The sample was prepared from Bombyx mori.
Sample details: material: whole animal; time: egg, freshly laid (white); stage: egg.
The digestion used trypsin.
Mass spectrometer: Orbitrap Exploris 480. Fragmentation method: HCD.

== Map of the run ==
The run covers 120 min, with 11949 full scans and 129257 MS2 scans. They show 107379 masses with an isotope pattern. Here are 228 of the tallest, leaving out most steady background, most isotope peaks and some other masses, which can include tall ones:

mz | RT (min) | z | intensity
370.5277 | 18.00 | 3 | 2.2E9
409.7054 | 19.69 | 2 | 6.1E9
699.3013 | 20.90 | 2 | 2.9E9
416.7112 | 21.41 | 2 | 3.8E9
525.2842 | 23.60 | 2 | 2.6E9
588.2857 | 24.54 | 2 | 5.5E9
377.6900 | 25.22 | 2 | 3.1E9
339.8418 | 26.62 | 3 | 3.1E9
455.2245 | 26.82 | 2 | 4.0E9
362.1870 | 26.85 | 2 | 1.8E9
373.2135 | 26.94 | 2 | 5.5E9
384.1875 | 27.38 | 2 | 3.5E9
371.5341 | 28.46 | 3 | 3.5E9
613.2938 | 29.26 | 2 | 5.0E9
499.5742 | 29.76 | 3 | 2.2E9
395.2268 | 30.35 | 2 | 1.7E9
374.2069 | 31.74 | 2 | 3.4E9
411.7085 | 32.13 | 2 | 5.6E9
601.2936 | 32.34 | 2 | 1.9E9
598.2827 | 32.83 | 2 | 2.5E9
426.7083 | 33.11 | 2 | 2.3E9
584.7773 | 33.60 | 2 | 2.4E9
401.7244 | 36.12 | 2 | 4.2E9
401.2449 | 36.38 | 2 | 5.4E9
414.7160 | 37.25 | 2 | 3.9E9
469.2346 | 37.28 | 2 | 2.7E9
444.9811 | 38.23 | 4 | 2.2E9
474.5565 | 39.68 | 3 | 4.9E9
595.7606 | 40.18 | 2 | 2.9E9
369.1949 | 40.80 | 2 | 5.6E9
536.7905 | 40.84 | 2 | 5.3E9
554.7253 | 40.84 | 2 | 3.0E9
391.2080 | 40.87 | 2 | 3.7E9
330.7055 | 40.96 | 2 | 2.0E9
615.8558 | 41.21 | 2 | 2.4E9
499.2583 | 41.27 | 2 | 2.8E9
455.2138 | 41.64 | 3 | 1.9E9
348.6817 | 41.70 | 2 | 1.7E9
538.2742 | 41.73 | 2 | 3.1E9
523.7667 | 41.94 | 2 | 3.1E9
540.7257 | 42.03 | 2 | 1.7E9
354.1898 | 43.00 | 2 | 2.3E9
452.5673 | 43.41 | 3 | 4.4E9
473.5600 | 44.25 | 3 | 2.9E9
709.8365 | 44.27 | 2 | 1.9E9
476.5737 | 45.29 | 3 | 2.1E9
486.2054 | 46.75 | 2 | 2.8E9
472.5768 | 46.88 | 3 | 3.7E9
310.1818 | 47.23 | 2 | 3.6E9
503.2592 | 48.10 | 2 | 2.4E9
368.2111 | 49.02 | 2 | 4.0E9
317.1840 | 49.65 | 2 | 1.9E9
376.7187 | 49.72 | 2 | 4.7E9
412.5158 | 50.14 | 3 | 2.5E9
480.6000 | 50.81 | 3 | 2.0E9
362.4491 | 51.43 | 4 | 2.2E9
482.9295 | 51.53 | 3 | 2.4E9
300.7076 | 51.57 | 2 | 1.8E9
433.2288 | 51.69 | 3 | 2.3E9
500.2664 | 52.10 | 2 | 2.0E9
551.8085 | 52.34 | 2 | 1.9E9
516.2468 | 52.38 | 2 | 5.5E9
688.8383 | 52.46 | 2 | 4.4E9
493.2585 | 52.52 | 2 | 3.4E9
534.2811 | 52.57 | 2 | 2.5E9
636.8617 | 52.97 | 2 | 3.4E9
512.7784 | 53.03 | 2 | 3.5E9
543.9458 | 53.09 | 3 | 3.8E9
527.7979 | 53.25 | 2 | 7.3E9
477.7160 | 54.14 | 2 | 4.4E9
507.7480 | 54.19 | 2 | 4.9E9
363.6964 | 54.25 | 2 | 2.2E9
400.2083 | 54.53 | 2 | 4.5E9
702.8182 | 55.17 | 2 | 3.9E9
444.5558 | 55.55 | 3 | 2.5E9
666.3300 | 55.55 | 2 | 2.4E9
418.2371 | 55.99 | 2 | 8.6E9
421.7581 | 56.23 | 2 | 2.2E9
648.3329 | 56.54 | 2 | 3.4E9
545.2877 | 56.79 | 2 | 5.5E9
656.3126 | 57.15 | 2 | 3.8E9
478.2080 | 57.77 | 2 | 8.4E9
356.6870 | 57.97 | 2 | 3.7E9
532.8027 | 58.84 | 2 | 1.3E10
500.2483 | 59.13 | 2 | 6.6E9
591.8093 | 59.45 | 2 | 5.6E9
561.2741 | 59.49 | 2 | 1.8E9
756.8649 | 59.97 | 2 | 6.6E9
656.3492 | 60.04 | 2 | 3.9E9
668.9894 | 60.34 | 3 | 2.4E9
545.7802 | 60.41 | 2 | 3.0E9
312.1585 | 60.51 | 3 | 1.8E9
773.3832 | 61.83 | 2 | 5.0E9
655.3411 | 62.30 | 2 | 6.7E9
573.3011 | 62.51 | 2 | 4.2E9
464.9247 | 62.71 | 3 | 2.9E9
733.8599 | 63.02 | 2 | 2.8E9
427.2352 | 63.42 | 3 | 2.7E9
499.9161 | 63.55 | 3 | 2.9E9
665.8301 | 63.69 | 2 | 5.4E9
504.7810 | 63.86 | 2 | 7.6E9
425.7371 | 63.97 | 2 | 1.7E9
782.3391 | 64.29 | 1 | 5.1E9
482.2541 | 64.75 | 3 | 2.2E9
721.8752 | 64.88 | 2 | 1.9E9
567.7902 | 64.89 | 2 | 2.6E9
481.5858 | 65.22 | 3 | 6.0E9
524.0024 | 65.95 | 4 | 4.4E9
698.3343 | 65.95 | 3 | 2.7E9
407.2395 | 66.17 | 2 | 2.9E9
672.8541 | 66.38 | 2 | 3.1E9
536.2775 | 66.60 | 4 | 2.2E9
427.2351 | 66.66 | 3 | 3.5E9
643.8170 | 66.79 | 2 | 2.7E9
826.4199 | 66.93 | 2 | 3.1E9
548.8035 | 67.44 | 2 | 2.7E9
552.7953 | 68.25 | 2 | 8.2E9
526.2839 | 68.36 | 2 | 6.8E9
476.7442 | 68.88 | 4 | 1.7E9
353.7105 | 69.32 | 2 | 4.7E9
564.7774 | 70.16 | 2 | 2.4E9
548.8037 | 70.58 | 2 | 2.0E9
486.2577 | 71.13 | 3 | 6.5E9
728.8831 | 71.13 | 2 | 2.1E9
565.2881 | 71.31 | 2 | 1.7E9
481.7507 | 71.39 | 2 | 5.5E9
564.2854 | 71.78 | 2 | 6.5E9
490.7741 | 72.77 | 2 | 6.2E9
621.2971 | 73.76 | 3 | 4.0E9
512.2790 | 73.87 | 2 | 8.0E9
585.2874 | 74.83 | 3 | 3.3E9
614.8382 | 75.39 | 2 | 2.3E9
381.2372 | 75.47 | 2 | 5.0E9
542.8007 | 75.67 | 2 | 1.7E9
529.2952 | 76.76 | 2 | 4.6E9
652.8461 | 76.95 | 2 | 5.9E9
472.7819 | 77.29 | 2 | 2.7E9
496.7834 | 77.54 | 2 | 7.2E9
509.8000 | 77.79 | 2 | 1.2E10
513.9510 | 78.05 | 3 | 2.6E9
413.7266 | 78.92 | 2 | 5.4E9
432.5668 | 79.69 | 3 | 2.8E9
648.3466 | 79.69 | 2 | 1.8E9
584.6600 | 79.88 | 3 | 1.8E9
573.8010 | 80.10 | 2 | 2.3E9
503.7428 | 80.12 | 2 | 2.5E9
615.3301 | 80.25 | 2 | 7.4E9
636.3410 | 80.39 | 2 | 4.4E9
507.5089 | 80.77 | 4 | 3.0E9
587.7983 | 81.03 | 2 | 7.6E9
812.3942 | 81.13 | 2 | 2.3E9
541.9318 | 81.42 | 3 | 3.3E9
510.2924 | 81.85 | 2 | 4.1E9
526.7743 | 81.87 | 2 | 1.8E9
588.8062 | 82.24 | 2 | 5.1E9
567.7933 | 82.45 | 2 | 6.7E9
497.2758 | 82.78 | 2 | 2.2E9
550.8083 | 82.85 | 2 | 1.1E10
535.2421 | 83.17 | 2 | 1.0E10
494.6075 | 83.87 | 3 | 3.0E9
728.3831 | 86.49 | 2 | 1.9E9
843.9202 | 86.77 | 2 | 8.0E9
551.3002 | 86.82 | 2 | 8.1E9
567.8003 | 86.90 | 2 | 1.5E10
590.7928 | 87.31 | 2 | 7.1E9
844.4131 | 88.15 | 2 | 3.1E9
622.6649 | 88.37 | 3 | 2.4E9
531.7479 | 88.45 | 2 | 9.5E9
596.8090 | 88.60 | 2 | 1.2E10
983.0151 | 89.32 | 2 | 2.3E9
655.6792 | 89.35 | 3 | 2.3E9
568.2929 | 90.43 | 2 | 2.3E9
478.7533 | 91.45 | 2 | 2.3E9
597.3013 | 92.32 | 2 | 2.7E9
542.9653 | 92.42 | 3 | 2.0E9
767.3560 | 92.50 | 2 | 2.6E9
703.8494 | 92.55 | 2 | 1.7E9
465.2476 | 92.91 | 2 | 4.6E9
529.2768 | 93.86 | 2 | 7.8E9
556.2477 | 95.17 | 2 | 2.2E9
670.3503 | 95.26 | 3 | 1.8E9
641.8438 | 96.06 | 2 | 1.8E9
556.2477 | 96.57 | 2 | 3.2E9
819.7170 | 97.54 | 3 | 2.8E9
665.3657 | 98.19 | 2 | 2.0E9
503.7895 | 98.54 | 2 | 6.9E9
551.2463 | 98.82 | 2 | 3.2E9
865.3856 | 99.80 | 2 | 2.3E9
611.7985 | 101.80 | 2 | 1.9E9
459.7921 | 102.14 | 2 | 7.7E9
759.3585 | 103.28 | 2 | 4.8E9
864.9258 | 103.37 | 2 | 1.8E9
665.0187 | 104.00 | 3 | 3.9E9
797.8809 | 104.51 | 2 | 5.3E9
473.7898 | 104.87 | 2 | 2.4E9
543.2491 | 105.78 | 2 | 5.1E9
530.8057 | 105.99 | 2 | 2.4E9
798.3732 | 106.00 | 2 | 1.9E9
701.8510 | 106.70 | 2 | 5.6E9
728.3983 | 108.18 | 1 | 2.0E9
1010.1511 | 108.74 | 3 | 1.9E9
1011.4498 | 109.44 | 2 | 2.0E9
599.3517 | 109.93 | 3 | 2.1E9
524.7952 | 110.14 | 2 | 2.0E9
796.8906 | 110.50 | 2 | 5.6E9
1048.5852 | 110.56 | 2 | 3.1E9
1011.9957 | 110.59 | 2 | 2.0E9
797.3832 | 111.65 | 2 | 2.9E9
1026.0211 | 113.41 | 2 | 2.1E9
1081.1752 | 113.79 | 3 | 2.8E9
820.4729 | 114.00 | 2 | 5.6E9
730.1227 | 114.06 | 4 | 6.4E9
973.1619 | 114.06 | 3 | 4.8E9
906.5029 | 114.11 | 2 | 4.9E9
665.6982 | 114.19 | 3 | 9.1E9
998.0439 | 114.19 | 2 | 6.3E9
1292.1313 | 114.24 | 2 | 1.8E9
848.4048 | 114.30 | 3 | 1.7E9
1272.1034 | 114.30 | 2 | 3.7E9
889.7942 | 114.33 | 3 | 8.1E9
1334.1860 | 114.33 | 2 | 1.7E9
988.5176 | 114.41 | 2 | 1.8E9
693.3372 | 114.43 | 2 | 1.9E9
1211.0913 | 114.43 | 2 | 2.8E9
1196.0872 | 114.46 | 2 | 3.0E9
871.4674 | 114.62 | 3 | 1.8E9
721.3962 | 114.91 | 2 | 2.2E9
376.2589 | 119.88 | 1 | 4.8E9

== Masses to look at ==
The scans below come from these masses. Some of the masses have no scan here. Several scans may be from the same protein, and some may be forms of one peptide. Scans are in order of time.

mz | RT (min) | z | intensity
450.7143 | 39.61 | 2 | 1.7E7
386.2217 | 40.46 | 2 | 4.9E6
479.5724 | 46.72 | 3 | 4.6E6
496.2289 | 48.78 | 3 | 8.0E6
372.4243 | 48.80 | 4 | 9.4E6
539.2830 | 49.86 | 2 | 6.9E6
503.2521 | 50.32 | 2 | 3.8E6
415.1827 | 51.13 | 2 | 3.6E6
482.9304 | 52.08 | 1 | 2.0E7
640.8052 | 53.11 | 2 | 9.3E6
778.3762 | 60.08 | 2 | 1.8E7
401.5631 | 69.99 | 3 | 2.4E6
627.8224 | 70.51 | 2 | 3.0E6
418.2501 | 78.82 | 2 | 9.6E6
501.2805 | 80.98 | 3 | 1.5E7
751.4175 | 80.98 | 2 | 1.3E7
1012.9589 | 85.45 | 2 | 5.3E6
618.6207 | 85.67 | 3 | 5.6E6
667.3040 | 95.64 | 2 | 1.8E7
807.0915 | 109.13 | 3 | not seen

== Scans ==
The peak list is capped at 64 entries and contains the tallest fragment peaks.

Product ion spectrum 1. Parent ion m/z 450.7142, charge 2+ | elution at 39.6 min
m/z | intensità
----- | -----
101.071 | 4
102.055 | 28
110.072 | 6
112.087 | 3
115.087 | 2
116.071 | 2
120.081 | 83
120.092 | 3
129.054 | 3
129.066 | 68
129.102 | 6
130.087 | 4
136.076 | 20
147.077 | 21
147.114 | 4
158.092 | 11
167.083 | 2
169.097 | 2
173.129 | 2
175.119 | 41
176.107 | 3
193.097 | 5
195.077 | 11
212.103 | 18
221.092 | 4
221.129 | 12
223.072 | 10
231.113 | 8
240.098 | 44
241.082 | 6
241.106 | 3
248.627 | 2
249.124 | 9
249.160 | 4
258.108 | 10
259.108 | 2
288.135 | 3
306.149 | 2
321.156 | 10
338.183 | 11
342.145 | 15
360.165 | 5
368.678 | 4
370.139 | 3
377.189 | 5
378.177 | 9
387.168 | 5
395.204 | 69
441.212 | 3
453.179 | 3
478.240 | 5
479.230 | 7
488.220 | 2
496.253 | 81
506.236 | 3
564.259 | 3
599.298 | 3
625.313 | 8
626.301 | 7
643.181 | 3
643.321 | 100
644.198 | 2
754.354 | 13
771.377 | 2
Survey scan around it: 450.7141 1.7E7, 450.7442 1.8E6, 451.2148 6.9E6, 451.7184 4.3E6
Proposed peptide: EQFTGYR (firm, 99%)
Protein: Reticulocalbin-3 (692759, Q93136)
What each peak is: 643.32 = y5; 120.08 = F immonium; 496.25 = y4; 395.20 = y3; 240.10 = b2-H2O; 175.12 = y1; 102.06 = a1; 136.08 = Y immonium; 754.35 = y6-NH3; 221.13 = int. FT-CO; 158.09 = y1-NH3; 338.18 = y2; 258.11 = b2; 321.16 = y2-NH3; 378.18 = y3-NH3; 249.12 = int. FT; 231.11 = int. FT-H2O; 625.31 = y5-H2O; 626.30 = y5-NH3; 479.23 = y4-NH3; 241.08 = b2-NH3; 193.10 = int. GY-CO; 478.24 = y4-H2O; 387.17 = b3-H2O; 101.07 = Q immonium; 221.09 = int. GY; 112.09 = R-NH3 immonium; 488.22 = b4-H2O; 771.38 = y6; 248.63 = y4²⁺

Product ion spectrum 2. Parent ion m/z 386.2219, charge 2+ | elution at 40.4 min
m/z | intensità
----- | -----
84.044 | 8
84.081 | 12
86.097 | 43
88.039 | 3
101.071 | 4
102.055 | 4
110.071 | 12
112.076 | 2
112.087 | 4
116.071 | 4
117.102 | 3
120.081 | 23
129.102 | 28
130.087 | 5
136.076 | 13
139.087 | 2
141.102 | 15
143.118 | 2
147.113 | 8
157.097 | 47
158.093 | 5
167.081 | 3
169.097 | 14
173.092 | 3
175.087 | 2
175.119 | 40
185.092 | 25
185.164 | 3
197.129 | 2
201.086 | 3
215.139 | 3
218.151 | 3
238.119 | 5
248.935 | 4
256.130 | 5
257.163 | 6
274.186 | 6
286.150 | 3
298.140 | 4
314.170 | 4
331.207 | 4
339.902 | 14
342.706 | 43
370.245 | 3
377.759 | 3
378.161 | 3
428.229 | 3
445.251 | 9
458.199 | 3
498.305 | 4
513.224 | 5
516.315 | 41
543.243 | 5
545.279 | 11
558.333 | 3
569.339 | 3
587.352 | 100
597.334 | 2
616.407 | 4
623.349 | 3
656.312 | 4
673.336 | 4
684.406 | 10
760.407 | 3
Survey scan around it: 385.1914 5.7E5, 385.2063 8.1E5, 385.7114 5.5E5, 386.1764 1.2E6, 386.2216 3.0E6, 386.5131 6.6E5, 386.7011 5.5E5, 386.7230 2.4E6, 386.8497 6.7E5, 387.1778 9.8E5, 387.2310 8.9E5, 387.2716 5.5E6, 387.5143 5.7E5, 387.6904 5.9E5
Proposed peptide: SPAELVR (firm, 99%)
Protein: Protein Mo25 (A0A8R2MAX9)
What each peak is: 587.35 = y5; 157.10 = a2; 86.10 = L/I immonium; 342.71 = y6²⁺; 516.32 = y4; 175.12 = y1; 185.09 = b2; 141.10 = int. PA-CO; 169.10 = int. PA; 684.41 = y6; 84.04 = E-H2O immonium; 257.16 = y2-NH3; 274.19 = y2; 238.12 = b3-H2O; 256.13 = b3; 158.09 = y1-NH3; 112.09 = R-NH3 immonium; 298.14 = int. PAE; 102.06 = E immonium; 314.17 = int. AEL; 498.31 = y4-H2O; 201.09 = int. AE; 370.25 = y3-NH3; 167.08 = b2-H2O; 569.34 = y5-H2O; 173.09 = int. AE-CO

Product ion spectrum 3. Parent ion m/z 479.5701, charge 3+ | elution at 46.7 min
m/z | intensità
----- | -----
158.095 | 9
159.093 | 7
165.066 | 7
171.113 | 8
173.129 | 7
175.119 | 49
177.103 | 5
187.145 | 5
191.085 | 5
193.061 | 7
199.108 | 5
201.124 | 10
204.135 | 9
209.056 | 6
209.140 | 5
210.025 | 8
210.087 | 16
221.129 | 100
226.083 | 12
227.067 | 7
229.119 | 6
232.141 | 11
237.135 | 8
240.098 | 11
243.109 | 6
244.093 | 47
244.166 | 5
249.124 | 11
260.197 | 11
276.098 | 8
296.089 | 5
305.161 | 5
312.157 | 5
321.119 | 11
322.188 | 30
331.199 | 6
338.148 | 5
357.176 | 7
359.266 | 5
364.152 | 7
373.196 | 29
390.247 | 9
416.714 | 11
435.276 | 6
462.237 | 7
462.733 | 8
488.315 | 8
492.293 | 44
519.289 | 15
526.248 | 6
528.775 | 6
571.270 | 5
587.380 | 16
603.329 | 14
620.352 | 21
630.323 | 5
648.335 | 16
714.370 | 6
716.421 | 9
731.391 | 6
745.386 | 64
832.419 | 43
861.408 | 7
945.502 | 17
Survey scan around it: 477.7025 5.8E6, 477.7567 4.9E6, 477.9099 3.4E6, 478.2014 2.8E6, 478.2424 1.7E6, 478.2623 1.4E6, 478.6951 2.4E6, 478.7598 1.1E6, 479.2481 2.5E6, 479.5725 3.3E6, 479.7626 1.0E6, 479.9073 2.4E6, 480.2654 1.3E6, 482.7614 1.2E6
Proposed peptide: TFDQLSPEESKR (firm, 99%)
Protein: Reticulocalbin-3 (692759, Q93136)
What each peak is: 221.13 = a2; 745.39 = y6; 175.12 = y1; 244.09 = int. DQ; 832.42 = y7; 373.20 = y6²⁺; 945.50 = y8; 648.34 = y5; 519.29 = y4; 416.71 = y7²⁺; 249.12 = b2; 201.12 = int. LS; 390.25 = y3; 158.10 = y1-NH3; 357.18 = int. DQL; 173.13 = int. LS-CO; 364.15 = b3; 528.78 = y9-NH3²⁺; 630.32 = y5-H2O; 571.27 = int. PEESK

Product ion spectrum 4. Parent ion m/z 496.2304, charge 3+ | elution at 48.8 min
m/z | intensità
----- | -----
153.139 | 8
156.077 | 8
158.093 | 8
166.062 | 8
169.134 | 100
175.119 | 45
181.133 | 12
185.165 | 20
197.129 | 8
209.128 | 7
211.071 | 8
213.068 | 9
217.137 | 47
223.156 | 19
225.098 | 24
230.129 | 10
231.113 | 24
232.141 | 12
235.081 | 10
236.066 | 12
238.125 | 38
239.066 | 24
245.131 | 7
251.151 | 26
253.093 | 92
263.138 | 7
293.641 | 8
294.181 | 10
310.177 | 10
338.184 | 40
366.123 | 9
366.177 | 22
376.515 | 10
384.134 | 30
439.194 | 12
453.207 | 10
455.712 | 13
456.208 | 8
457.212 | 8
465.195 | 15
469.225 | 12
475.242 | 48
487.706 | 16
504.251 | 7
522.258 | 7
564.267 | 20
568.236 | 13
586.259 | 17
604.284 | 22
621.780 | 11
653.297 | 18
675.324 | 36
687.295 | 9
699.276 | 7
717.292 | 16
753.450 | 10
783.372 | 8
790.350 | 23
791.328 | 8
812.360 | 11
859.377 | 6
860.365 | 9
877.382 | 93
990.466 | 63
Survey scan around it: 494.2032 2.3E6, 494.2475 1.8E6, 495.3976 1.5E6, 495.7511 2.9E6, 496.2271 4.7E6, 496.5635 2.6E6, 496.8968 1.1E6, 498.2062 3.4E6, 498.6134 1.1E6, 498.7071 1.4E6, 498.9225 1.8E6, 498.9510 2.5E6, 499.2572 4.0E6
Proposed peptide: LMDHLSDAEHYR (firm, 99%)
Protein: Reticulocalbin-3 (692759, Q93136)
What each peak is: 877.38 = y7; 253.09 = int. DH; 990.47 = y8; 475.24 = y3; 217.14 = a2; 175.12 = y1; 338.18 = y2; 238.13 = y3²⁺; 675.32 = y5; 384.13 = int. MDH; 251.15 = int. HL; 225.10 = int. DH-CO; 790.35 = y6; 604.28 = y4; 366.18 = int. DHL; 564.27 = y9²⁺; 223.16 = int. HL-CO; 439.19 = y7²⁺; 621.78 = y10²⁺; 812.36 = b7; 453.21 = int. DHLS; 376.52 = y9³⁺; 687.30 = y11²⁺; 293.64 = y4-H2O²⁺; 158.09 = y1-NH3; 245.13 = b2; 859.38 = y7-H2O

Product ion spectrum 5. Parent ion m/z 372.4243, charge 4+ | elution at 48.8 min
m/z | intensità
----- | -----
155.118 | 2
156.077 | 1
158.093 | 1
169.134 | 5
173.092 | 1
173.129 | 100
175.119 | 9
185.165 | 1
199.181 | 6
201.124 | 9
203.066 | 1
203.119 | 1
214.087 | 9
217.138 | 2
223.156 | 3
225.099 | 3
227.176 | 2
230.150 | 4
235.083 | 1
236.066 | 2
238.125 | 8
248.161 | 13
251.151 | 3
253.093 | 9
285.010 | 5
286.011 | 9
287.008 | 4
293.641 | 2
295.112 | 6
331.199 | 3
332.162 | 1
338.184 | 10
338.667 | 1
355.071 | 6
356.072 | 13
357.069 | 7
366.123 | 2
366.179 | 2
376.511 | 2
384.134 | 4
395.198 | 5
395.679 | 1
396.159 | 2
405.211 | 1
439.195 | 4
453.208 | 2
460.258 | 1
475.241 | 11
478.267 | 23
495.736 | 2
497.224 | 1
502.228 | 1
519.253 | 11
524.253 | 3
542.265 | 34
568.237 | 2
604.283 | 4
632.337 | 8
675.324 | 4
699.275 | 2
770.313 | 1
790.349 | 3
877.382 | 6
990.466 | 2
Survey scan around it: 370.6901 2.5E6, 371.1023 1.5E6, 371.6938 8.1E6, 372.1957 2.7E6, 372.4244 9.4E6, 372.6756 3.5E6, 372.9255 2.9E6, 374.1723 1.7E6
Same neutral mass as scan 4, at another charge and at about the same time. Recurring here: that scan's y3²⁺, y4, y5, y6, y7, y7²⁺, y8 and y9³⁺.
Proposed peptide: LMDHLSDAEHYR (firm, 99%)
Protein: Reticulocalbin-3 (692759, Q93136)
What each peak is: 475.24 = y3; 338.18 = y2; 175.12 = y1; 238.13 = y3²⁺; 877.38 = y7; 439.20 = y7²⁺; 675.32 = y5; 604.28 = y4; 790.35 = y6; 990.47 = y8; 495.74 = y8²⁺; 376.51 = y9³⁺; 217.14 = a2; 293.64 = y4-H2O²⁺; 332.16 = a3; 395.68 = y6²⁺; 158.09 = y1-NH3; 497.22 = b4

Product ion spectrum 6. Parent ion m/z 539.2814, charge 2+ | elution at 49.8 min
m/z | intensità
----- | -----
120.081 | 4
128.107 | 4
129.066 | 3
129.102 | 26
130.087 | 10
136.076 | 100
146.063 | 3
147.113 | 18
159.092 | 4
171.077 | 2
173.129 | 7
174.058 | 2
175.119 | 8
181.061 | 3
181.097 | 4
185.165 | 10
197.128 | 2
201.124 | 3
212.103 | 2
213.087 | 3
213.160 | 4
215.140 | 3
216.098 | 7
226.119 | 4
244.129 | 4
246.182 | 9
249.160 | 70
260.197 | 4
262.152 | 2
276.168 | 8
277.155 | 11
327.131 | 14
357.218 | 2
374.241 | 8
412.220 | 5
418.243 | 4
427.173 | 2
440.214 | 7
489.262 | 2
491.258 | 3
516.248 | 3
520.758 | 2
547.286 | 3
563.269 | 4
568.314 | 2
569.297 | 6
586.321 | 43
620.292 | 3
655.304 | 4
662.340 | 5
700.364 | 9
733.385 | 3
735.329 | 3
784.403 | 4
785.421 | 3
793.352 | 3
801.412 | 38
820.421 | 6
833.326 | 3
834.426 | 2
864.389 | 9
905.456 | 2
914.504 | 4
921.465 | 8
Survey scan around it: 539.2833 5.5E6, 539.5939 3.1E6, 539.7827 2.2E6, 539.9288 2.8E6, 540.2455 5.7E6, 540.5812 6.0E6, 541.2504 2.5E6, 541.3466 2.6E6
Proposed peptide: YITNPDNLK (firm, 99%)
Protein: Protein Mo25 (A0A8R2MAX9)
What each peak is: 136.08 = Y immonium; 249.16 = a2; 586.32 = y5; 801.41 = y7; 129.10 = y1-H2O; 147.11 = y1; 327.13 = int. NPD; 277.16 = b2; 130.09 = y1-NH3; 700.36 = y6; 374.24 = y3; 216.10 = int. TN; 440.21 = int. PDNL; 569.30 = y5-NH3; 914.50 = y8; 260.20 = y2; 215.14 = int. IT; 213.09 = int. PD; 357.22 = y3-NH3; 568.31 = y5-H2O; 212.10 = int. NP; 197.13 = int. IT-H2O
Probable second peptide in the scan: VTWDGHTSSVEAATR (3+), giving 175.12 = y1; 201.12 = b2; 276.17 = y2; 418.24 = y4; 547.29 = y5; 733.39 = y7; 820.42 = y8; 921.47 = y9

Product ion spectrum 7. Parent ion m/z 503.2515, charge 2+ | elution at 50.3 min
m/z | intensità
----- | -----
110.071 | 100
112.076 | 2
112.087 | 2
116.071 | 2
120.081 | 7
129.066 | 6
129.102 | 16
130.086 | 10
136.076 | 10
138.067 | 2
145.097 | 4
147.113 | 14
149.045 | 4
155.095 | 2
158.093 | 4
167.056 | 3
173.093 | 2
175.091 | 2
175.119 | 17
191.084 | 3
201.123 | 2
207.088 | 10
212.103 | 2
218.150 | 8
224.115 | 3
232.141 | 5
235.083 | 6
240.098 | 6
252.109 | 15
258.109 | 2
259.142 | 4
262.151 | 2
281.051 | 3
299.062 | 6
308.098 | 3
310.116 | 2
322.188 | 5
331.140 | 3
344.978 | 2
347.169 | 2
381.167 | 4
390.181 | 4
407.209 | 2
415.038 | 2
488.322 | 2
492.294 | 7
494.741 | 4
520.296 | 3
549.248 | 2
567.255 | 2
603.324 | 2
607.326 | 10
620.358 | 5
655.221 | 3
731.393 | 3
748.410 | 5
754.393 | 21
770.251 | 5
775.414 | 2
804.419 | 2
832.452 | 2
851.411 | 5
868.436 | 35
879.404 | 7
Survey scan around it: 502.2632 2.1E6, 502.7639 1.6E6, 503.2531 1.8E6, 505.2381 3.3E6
Proposed peptide: HNFSIMTR (firm, 99%)
Protein: Protein Mo25 (A0A8R2MAX9)
What each peak is: 110.07 = H immonium; 868.44 = y7; 754.39 = y6; 175.12 = y1; 252.11 = b2; 607.33 = y5; 120.08 = F immonium; 235.08 = b2-NH3; 851.41 = y7-NH3; 381.17 = b3-H2O; 259.14 = y2-NH3; 494.74 = precursor-NH3²⁺; 158.09 = y1-NH3; 390.18 = y3-NH3; 224.12 = a2; 520.30 = y4; 407.21 = y3; 112.09 = R-NH3 immonium; 201.12 = int. SI

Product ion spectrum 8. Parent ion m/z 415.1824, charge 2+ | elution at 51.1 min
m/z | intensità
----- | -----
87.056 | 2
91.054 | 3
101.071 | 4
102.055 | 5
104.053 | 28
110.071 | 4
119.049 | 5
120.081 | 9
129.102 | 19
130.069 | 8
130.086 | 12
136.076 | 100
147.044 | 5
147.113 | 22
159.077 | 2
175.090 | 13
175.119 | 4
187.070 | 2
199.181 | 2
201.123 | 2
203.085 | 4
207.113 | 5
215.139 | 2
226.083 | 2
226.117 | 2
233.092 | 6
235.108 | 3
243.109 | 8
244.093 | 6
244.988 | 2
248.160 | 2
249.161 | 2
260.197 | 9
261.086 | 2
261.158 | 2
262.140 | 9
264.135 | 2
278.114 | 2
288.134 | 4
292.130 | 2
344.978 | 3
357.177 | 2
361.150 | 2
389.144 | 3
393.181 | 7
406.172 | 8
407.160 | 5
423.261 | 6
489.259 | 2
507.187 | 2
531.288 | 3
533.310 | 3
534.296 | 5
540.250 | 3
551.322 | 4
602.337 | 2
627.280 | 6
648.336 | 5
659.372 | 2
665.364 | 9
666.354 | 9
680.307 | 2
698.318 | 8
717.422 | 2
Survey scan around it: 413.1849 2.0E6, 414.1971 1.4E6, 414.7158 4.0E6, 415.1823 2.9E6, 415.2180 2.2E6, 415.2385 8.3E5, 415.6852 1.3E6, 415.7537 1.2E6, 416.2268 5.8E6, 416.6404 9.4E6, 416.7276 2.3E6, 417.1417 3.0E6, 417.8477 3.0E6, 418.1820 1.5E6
Proposed peptide: MASFMDK (firm, 99%)
Protein: 4a-hydroxytetrahydrobiopterin dehydratase (A0A8R1WIG5)
What each peak is: 104.05 = M immonium; 147.11 = y1; 129.10 = y1-H2O; 175.09 = a2; 130.09 = y1-NH3; 120.08 = F immonium; 262.14 = y2; 698.32 = y6; 393.18 = y3; 627.28 = y5; 203.09 = b2; 540.25 = y4; 680.31 = y6-H2O

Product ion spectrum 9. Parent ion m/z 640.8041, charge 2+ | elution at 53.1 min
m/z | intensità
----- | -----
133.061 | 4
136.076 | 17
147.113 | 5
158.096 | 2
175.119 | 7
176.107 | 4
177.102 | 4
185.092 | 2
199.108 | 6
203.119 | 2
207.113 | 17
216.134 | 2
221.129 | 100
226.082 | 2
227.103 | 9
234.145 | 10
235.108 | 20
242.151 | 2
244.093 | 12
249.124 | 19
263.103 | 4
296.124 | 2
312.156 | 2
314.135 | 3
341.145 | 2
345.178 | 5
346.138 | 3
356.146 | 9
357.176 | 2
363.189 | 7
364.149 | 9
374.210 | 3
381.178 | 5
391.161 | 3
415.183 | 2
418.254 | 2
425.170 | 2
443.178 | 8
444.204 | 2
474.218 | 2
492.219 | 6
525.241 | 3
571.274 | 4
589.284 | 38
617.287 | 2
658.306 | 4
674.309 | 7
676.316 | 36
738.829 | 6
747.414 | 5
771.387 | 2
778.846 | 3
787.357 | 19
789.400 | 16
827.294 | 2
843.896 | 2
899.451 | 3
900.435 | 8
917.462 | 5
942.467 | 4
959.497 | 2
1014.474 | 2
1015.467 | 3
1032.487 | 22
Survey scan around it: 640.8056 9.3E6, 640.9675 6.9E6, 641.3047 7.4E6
Against scan 3, the neutral mass is about 156.09 Da lighter. The peaks in common include that scan's b2 and b3. Moved by the same mass: scan 3's y3 to 234.15 (y2 here), y4 to 363.19 (y3 here), y6 to 589.28 (y5 here), y7 to 676.32 (y6 here), y8 to 789.40 (y7 here).
Proposed peptide: TFDQLSPEESK (firm, 99%)
Protein: Reticulocalbin-3 (692759, Q93136)
What each peak is: 221.13 = a2; 589.28 = y5; 676.32 = y6; 1032.49 = y9; 235.11 = int. FD-CO; 249.12 = b2; 789.40 = y7; 244.09 = int. DQ; 234.15 = y2; 356.15 = int. PEE; 227.10 = int. PE; 364.15 = b3; 443.18 = int. SPEE; 900.44 = y8-NH3; 674.31 = b6-H2O; 363.19 = y3; 199.11 = int. PE-CO; 147.11 = y1; 345.18 = y3-H2O; 917.46 = y8; 571.27 = y5-H2O; 263.10 = int. FD; 658.31 = y6-H2O; 391.16 = int. FDQ; 899.45 = y8-H2O; 314.14 = int. SPE; 1015.47 = y9-NH3; 346.14 = b3-H2O; 357.18 = int. DQL; 771.39 = y7-H2O; 1014.47 = y9-H2O; 185.09 = int. SP; 474.22 = y4-H2O; 242.15 = int. QL; 296.12 = int. SPE-H2O; 216.13 = y2-H2O

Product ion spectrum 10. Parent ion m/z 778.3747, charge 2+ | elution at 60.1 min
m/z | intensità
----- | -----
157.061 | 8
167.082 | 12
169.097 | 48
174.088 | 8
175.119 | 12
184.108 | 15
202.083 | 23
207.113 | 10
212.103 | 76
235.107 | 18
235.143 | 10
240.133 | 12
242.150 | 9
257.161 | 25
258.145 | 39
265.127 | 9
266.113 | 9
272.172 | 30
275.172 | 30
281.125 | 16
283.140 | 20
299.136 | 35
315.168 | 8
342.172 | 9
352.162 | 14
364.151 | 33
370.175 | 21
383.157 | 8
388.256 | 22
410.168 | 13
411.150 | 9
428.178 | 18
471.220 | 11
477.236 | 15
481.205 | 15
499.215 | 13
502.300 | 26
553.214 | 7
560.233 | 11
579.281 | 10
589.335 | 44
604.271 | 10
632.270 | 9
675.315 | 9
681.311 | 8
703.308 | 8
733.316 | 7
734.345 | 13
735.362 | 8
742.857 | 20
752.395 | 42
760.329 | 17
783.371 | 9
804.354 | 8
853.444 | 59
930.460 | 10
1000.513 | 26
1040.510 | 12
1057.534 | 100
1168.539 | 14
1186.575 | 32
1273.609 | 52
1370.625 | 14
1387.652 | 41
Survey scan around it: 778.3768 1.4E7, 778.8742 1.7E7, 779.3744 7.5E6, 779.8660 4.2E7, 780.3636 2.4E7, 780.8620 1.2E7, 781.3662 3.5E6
Proposed peptide: APNSEGFTYSNLQK (firm, 99%)
Protein: Reticulocalbin-3 (692759, Q93136)
What each peak is: 1057.53 = y9; 212.10 = int. PN; 853.44 = y7; 1273.61 = y11; 169.10 = b2; 589.34 = y5; 752.40 = y6; 1387.65 = y12; 258.15 = y2-NH3; 299.14 = int. PNS; 1186.58 = y10; 275.17 = y2; 502.30 = y4; 1000.51 = y8; 257.16 = y2-H2O; 202.08 = int. NS; 388.26 = y3; 370.18 = b4; 283.14 = b3; 742.86 = y13²⁺; 428.18 = int. PNSE; 281.13 = int. PNS-H2O; 184.11 = int. PN-CO; 481.21 = b5-H2O; 352.16 = b4-H2O; 1370.63 = y12-NH3; 499.22 = b5; 734.35 = y13-NH3²⁺; 1040.51 = y9-NH3; 471.22 = a5; 242.15 = int. LQ; 265.13 = b3-H2O; 632.27 = int. PNSEGF; 266.11 = b3-NH3; 675.32 = a7; 315.17 = int. SNL; 703.31 = b7; 804.35 = b8; 735.36 = y6-NH3; 174.09 = int. NS-CO

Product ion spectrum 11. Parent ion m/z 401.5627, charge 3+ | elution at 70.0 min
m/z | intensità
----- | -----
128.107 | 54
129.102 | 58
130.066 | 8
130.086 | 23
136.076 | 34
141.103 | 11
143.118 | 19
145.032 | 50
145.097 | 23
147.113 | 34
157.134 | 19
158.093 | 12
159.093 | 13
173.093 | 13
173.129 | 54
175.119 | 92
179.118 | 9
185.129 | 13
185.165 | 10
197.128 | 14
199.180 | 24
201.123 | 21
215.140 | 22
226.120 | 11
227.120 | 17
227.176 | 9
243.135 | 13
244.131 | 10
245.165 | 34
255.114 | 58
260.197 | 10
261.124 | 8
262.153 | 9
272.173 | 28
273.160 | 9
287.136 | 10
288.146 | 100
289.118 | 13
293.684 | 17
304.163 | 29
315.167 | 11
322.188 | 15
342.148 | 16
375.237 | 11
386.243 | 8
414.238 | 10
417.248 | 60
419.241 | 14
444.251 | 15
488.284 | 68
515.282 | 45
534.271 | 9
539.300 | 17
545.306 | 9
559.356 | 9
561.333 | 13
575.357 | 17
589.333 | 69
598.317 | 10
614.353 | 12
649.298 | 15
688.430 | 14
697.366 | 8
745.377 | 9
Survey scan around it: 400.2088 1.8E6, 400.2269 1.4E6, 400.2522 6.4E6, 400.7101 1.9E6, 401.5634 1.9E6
Proposed peptide: SLKDAVTALER (firm, 99%)
Protein: Protein Mo25 (A0A8R2MAX9)
What each peak is: 175.12 = y1; 589.33 = y5; 488.28 = y4; 417.25 = y3; 173.13 = a2; 515.28 = b5; 304.16 = y2; 201.12 = b2; 444.25 = b4; 158.09 = y1-NH3; 614.35 = b6; 315.17 = int. KDA; 414.24 = int. KDAV; 287.14 = y2-NH3

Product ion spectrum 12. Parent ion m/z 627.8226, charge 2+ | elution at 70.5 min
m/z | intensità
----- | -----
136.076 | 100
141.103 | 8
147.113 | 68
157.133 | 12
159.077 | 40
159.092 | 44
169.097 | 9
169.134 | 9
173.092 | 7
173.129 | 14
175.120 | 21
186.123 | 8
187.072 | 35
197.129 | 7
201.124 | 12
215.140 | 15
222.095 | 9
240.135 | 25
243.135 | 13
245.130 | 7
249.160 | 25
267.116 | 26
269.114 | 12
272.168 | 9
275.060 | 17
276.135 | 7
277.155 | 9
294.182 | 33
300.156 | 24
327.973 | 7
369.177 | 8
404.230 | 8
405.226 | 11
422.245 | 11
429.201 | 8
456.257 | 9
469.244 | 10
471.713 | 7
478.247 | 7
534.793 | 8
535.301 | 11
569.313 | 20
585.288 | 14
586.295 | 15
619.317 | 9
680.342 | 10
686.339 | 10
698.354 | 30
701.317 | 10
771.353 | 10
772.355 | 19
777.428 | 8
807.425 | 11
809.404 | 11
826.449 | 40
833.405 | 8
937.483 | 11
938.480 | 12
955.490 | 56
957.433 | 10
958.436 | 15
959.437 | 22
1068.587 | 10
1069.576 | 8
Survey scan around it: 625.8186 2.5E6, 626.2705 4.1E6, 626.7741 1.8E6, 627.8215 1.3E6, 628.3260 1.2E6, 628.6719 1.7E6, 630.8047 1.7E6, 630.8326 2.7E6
Proposed peptide: DAIEKEFQFK (firm, 99%)
Protein: 4a-hydroxytetrahydrobiopterin dehydratase (A0A8R1WIG5)
What each peak is: 147.11 = y1; 955.49 = y7; 159.08 = a2; 826.45 = y6; 187.07 = b2; 294.18 = y2; 698.35 = y5; 300.16 = b3; 569.31 = y4; 215.14 = int. IE-CO; 243.14 = int. IE; 938.48 = y7-H2O 13C; 937.48 = y7-H2O; 422.25 = y3; 469.24 = y7-H2O²⁺; 1068.59 = y8; 680.34 = y5-H2O; 686.34 = b6; 277.16 = y2-NH3; 619.32 = precursor-NH3²⁺; 404.23 = y3-H2O; 833.41 = b7; 534.79 = y8²⁺; 429.20 = b4; 276.14 = int. FQ; 478.25 = y7²⁺

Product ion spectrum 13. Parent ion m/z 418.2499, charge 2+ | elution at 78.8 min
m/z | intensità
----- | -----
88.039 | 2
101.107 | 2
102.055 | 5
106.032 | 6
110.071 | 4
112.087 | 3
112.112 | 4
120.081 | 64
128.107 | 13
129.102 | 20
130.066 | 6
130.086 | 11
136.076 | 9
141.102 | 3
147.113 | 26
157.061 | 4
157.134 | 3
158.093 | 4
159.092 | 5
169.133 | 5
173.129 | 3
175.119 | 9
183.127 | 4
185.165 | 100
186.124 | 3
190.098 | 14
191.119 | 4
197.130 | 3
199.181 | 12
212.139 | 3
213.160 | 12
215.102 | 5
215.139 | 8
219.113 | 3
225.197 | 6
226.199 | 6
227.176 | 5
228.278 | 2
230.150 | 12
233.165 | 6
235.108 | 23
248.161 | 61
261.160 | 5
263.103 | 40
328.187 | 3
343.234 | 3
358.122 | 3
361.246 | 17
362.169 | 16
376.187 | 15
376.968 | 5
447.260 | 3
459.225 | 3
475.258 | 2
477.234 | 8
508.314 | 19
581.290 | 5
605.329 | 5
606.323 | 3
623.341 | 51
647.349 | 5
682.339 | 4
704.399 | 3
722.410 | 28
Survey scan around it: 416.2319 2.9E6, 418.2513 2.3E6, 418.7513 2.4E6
Proposed peptide: LVDFLTK (firm, 99%)
Protein: Protein Mo25 (A0A8R2MAX9)
What each peak is: 185.17 = a2; 120.08 = F immonium; 248.16 = y2; 623.34 = y5; 263.10 = int. DF; 722.41 = y6; 147.11 = y1; 235.11 = int. DF-CO; 129.10 = y1-H2O; 508.31 = y4; 361.25 = y3; 362.17 = int. VDF; 376.19 = int. DFL; 213.16 = b2; 230.15 = y2-H2O; 130.09 = y1-NH3; 215.14 = int. LT; 477.23 = int. DFLT; 233.17 = int. FL-CO; 605.33 = y5-H2O; 261.16 = int. FL; 215.10 = int. VD; 197.13 = int. LT-H2O; 343.23 = y3-H2O; 704.40 = y6-H2O; 328.19 = b3; 447.26 = a4; 88.04 = D immonium; 475.26 = b4; 101.11 = K immonium

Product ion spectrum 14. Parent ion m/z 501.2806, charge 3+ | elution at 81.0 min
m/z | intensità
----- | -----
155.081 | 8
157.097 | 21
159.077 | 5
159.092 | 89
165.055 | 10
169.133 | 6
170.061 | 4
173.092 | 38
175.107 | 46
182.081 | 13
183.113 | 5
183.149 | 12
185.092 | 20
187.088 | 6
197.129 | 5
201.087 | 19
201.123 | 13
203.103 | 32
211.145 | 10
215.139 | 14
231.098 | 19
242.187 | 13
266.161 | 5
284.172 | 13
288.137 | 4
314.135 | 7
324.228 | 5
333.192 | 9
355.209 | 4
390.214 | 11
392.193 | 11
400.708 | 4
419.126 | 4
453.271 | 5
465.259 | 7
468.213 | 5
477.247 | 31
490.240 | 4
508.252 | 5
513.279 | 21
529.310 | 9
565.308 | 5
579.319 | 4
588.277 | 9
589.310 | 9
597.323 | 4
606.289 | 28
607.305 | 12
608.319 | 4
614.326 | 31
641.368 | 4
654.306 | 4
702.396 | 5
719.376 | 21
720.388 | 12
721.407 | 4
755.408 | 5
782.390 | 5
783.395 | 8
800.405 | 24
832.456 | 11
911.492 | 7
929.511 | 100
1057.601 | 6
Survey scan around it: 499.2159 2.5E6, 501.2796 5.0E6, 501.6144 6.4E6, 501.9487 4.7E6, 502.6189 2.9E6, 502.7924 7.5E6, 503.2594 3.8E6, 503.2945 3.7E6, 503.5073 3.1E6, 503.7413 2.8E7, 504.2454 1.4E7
Proposed peptide: TTELKPLLESGWK (firm, 99%)
Protein: 4a-hydroxytetrahydrobiopterin dehydratase (A0A8R1WIG5)
What each peak is: 929.51 = y8; 159.09 = W immonium; 175.11 = a2; 203.10 = b2; 477.25 = y4; 606.29 = y5; 719.38 = y6; 185.09 = b2-H2O; 231.10 = int. TE; 242.19 = int. LK; 183.15 = int. PL-CO; 390.21 = y3; 832.46 = y7; 211.15 = int. PL; 333.19 = y2; 529.31 = y9²⁺; 588.28 = y5-H2O; 314.14 = b3-H2O; 911.49 = y8-H2O; 465.26 = y8²⁺; 1057.60 = y9; 324.23 = int. PLL; 453.27 = int. PLLE; 597.32 = int. PLLESG; 641.37 = y11-H2O²⁺

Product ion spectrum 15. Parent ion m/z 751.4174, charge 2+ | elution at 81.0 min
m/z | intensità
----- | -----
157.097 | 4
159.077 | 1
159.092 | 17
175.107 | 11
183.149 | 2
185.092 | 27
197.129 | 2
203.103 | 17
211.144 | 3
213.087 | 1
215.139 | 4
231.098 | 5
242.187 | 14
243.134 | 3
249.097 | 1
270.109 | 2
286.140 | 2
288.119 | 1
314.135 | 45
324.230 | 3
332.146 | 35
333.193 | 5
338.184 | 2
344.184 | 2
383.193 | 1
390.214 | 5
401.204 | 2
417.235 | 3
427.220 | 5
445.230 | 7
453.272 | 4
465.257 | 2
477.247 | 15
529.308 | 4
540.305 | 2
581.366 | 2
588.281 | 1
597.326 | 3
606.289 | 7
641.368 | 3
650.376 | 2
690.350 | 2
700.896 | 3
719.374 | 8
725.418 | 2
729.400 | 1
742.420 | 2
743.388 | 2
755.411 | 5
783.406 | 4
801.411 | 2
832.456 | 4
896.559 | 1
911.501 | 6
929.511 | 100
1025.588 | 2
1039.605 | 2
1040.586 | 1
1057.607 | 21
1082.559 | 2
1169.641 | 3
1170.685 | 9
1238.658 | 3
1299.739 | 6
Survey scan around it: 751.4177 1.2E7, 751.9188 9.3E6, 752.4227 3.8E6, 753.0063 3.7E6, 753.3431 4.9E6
The same neutral mass as scan 14, in a different charge state and at about the same time. The peaks in common include scan 14's y4, y5, y6, y7, y8, y8²⁺, y9 and y9²⁺.
Proposed peptide: TTELKPLLESGWK (firm, 99%)
Protein: 4a-hydroxytetrahydrobiopterin dehydratase (A0A8R1WIG5)
What each peak is: 929.51 = y8; 314.14 = b3-H2O; 332.15 = b3; 185.09 = b2-H2O; 1057.61 = y9; 159.09 = W immonium; 203.10 = b2; 477.25 = y4; 242.19 = int. LK; 175.11 = a2; 1170.69 = y10; 719.37 = y6; 445.23 = b4; 606.29 = y5; 911.50 = y8-H2O; 1299.74 = y11; 390.21 = y3; 333.19 = y2; 231.10 = int. TE; 427.22 = b4-H2O; 832.46 = y7; 453.27 = int. PLLE; 215.14 = int. EL-CO; 529.31 = y9²⁺; 211.14 = int. PL; 417.24 = a4; 243.13 = int. EL; 597.33 = int. PLLESG; 700.90 = y12²⁺; 324.23 = int. PLL; 1169.64 = b11; 641.37 = y11-H2O²⁺; 183.15 = int. PL-CO; 344.18 = int. TEL; 465.26 = y8²⁺; 540.31 = int. PLLES; 1025.59 = b9; 742.42 = precursor-H2O²⁺; 1039.61 = y9-H2O; 650.38 = y11²⁺; 213.09 = int. TE-H2O; 588.28 = y5-H2O; 1040.59 = y9-NH3

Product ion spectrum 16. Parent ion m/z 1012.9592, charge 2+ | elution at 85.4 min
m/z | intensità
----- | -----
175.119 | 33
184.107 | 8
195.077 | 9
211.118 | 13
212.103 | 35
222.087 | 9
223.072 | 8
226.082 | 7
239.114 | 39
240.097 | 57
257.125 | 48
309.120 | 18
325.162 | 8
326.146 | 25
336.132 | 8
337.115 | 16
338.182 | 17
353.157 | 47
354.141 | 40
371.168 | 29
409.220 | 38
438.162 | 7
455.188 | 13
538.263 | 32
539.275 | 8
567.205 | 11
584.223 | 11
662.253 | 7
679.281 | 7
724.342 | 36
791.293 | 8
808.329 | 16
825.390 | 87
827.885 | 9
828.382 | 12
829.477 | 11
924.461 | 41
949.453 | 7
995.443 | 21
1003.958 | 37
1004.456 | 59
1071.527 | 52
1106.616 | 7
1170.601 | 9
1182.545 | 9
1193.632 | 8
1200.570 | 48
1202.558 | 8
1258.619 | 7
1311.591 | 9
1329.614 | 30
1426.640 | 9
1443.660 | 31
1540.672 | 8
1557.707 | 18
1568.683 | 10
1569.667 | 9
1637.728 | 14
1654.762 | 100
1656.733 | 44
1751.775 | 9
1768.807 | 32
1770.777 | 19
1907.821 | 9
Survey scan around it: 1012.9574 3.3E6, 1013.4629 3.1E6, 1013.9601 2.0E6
Proposed peptide: QQNPNNEEFVTWEAYR (firm, 99%)
Protein: Reticulocalbin-3 (692759, Q93136)
What each peak is: 1654.76 = y13; 825.39 = y6; 1004.46 = precursor-NH3²⁺; 240.10 = b2-NH3; 1071.53 = y8; 1200.57 = y9; 257.13 = b2; 353.16 = b3-H2O; 924.46 = y7; 354.14 = b3-NH3; 239.11 = b2-H2O; 409.22 = y3; 1003.96 = precursor-H2O²⁺; 724.34 = y5; 212.10 = int. NP; 175.12 = y1; 538.26 = y4; 1768.81 = y14; 1443.66 = y11; 1329.61 = y10; 371.17 = b3; 326.15 = int. NPN; 1557.71 = y12; 338.18 = y2; 808.33 = b7-NH3; 1637.73 = y13-NH3; 455.19 = int. PNNE; 828.38 = y13²⁺ 13C; 827.89 = y13²⁺; 1311.59 = y10-H2O; 1426.64 = y11-NH3; 1751.78 = y14-NH3; 184.11 = int. NP-CO; 1540.67 = y12-NH3; 679.28 = b6-NH3

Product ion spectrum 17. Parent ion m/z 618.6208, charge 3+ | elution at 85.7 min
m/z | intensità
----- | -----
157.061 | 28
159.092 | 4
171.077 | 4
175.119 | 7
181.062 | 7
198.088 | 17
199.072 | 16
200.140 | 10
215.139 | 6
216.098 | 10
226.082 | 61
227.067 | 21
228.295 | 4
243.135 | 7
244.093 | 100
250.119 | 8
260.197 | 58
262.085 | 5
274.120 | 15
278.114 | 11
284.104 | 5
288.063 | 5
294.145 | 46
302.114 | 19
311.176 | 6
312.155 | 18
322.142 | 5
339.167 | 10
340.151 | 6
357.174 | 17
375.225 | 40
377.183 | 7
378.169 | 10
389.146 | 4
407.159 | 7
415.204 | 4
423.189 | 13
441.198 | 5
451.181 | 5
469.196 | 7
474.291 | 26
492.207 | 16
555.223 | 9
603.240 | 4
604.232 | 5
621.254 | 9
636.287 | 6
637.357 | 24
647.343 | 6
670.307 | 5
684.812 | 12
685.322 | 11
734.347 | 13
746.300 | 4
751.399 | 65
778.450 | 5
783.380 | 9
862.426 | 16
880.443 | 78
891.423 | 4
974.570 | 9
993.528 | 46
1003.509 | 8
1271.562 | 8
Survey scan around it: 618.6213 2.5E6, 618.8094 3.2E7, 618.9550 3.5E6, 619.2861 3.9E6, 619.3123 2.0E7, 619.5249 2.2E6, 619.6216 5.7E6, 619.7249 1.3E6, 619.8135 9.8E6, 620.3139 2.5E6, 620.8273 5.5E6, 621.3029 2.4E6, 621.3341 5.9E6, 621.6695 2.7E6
Proposed peptide: DWIAPPEFDHAEAEAR (fair, 65%) / something unlisted (speculative, 35%)
Protein: Reticulocalbin-3 (692759, Q93136), if the peptide is right
What each peak is: 302.11 = b2; 274.12 = a2; 684.81 = y12²⁺; 783.38 = y7; 1271.56 = y11; 175.12 = y1; 636.29 = y11²⁺; 441.20 = y8-NH3²⁺; 284.10 = b2-H2O; 415.20 = b3; 159.09 = W immonium

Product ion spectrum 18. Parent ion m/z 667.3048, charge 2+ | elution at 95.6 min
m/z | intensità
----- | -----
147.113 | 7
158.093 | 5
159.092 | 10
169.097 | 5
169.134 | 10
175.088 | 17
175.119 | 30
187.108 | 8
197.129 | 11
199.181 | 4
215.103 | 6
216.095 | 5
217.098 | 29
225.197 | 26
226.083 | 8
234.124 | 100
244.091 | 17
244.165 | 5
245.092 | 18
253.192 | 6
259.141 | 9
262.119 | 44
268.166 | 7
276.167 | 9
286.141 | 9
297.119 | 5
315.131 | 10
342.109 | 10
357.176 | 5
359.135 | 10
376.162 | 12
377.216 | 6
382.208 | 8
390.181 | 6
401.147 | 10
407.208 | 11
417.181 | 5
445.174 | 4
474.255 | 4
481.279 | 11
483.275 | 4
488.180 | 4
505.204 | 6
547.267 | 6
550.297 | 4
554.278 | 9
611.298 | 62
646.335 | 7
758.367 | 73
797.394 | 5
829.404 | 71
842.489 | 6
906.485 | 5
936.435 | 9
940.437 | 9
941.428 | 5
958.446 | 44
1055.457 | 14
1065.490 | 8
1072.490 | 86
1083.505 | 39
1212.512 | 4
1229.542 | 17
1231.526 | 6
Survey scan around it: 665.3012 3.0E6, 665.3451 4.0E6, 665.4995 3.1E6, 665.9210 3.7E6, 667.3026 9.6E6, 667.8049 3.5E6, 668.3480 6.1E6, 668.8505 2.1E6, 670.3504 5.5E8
Proposed peptide: NFNEAFGFMTR (firm, 99%)
Protein: 4a-hydroxytetrahydrobiopterin dehydratase (A0A8R1WIG5)
What each peak is: 234.12 = a2; 1072.49 = y9; 758.37 = y6; 829.40 = y7; 611.30 = y5; 262.12 = b2; 958.45 = y8; 175.12 = y1; 245.09 = b2-NH3; 244.09 = int. NE; 1055.46 = y9-NH3; 376.16 = b3; 407.21 = y3; 359.14 = b3-NH3; 315.13 = int. NEA; 554.28 = y4; 940.44 = y8-H2O; 259.14 = y2-NH3; 276.17 = y2; 226.08 = int. NE-H2O; 505.20 = b4; 390.18 = y3-NH3; 158.09 = y1-NH3; 297.12 = int. NEA-H2O; 941.43 = y8-NH3; 488.18 = b4-NH3

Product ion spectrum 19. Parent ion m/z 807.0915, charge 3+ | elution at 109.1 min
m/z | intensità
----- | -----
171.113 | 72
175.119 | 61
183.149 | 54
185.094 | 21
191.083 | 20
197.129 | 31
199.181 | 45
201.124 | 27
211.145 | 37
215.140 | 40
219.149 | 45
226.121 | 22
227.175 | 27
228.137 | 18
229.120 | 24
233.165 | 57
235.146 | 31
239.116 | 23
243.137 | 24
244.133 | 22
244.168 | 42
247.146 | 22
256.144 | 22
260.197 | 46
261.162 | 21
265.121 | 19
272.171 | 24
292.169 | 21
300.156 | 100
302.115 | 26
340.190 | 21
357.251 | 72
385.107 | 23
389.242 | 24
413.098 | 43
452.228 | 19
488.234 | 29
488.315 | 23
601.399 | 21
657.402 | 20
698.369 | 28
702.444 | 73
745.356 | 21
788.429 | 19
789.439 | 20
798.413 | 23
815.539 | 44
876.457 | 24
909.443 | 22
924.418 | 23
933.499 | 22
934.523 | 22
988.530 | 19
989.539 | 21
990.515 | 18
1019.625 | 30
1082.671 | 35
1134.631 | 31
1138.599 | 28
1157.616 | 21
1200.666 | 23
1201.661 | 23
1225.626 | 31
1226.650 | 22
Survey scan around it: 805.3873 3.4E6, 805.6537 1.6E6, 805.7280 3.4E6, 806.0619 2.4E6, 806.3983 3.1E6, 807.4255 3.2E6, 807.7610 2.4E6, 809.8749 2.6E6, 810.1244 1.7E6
Proposed peptide: LGEIADKIDSDQDGFITLVELK (good, 90%)
Protein: Reticulocalbin-3 (692759, Q93136)
What each peak is: 300.16 = b3; 702.44 = y6; 171.11 = b2; 260.20 = y2; 815.54 = y7; 1134.63 = y10; 1019.63 = y9; 389.24 = y3; 488.32 = y4; 601.40 = y5

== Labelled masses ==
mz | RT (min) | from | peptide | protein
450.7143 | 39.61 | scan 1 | EQFTGYR | Reticulocalbin-3 (Q93136)
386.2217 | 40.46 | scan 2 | SPAELVR | Protein Mo25 (A0A8R2MAX9)
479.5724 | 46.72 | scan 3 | TFDQLSPEESKR | Reticulocalbin-3 (Q93136)
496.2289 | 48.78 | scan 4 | LMDHLSDAEHYR | Reticulocalbin-3 (Q93136)
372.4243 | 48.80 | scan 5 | LMDHLSDAEHYR | Reticulocalbin-3 (Q93136)
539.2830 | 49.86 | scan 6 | YITNPDNLK | Protein Mo25 (A0A8R2MAX9)
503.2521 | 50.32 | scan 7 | HNFSIMTR | Protein Mo25 (A0A8R2MAX9)
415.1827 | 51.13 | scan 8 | MASFMDK | 4a-hydroxytetrahydrobiopterin dehydratase (A0A8R1WIG5)
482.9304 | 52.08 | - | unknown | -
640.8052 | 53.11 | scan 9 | TFDQLSPEESK | Reticulocalbin-3 (Q93136)
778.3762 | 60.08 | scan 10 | APNSEGFTYSNLQK | Reticulocalbin-3 (Q93136)
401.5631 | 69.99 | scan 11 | SLKDAVTALER | Protein Mo25 (A0A8R2MAX9)
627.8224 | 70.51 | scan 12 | DAIEKEFQFK | 4a-hydroxytetrahydrobiopterin dehydratase (A0A8R1WIG5)
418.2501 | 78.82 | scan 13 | LVDFLTK | Protein Mo25 (A0A8R2MAX9)
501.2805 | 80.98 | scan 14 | TTELKPLLESGWK | 4a-hydroxytetrahydrobiopterin dehydratase (A0A8R1WIG5)
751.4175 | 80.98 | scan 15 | TTELKPLLESGWK | 4a-hydroxytetrahydrobiopterin dehydratase (A0A8R1WIG5)
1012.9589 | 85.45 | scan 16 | QQNPNNEEFVTWEAYR | Reticulocalbin-3 (Q93136)
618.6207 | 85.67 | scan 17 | DWIAPPEFDHAEAEAR (uncertain) | Reticulocalbin-3 (Q93136), if the peptide is right
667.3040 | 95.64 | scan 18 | NFNEAFGFMTR | 4a-hydroxytetrahydrobiopterin dehydratase (A0A8R1WIG5)
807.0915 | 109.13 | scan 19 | LGEIADKIDSDQDGFITLVELK | Reticulocalbin-3 (Q93136)

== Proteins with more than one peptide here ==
- Scans 1, 3, 4, 5, 9, 10, 16 and 19: 7 peptides of Reticulocalbin-3 (692759, Q93136). These scans cover residues 27-38, 59-70, 72-93, 114-129, 146-159 and 242-248 of its 322 residues. Scan 17 may belong here too.
- Scans 2, 6, 7, 11 and 13: 5 peptides of Protein Mo25 (A0A8R2MAX9). These scans cover residues 10-27, 238-254 and 299-305 of its 335 residues.
- Scans 8, 12, 14, 15 and 18: 4 peptides of 4a-hydroxytetrahydrobiopterin dehydratase (A0A8R1WIG5). These scans cover residues 69-81, 87-107 and 147-153 of its 156 residues.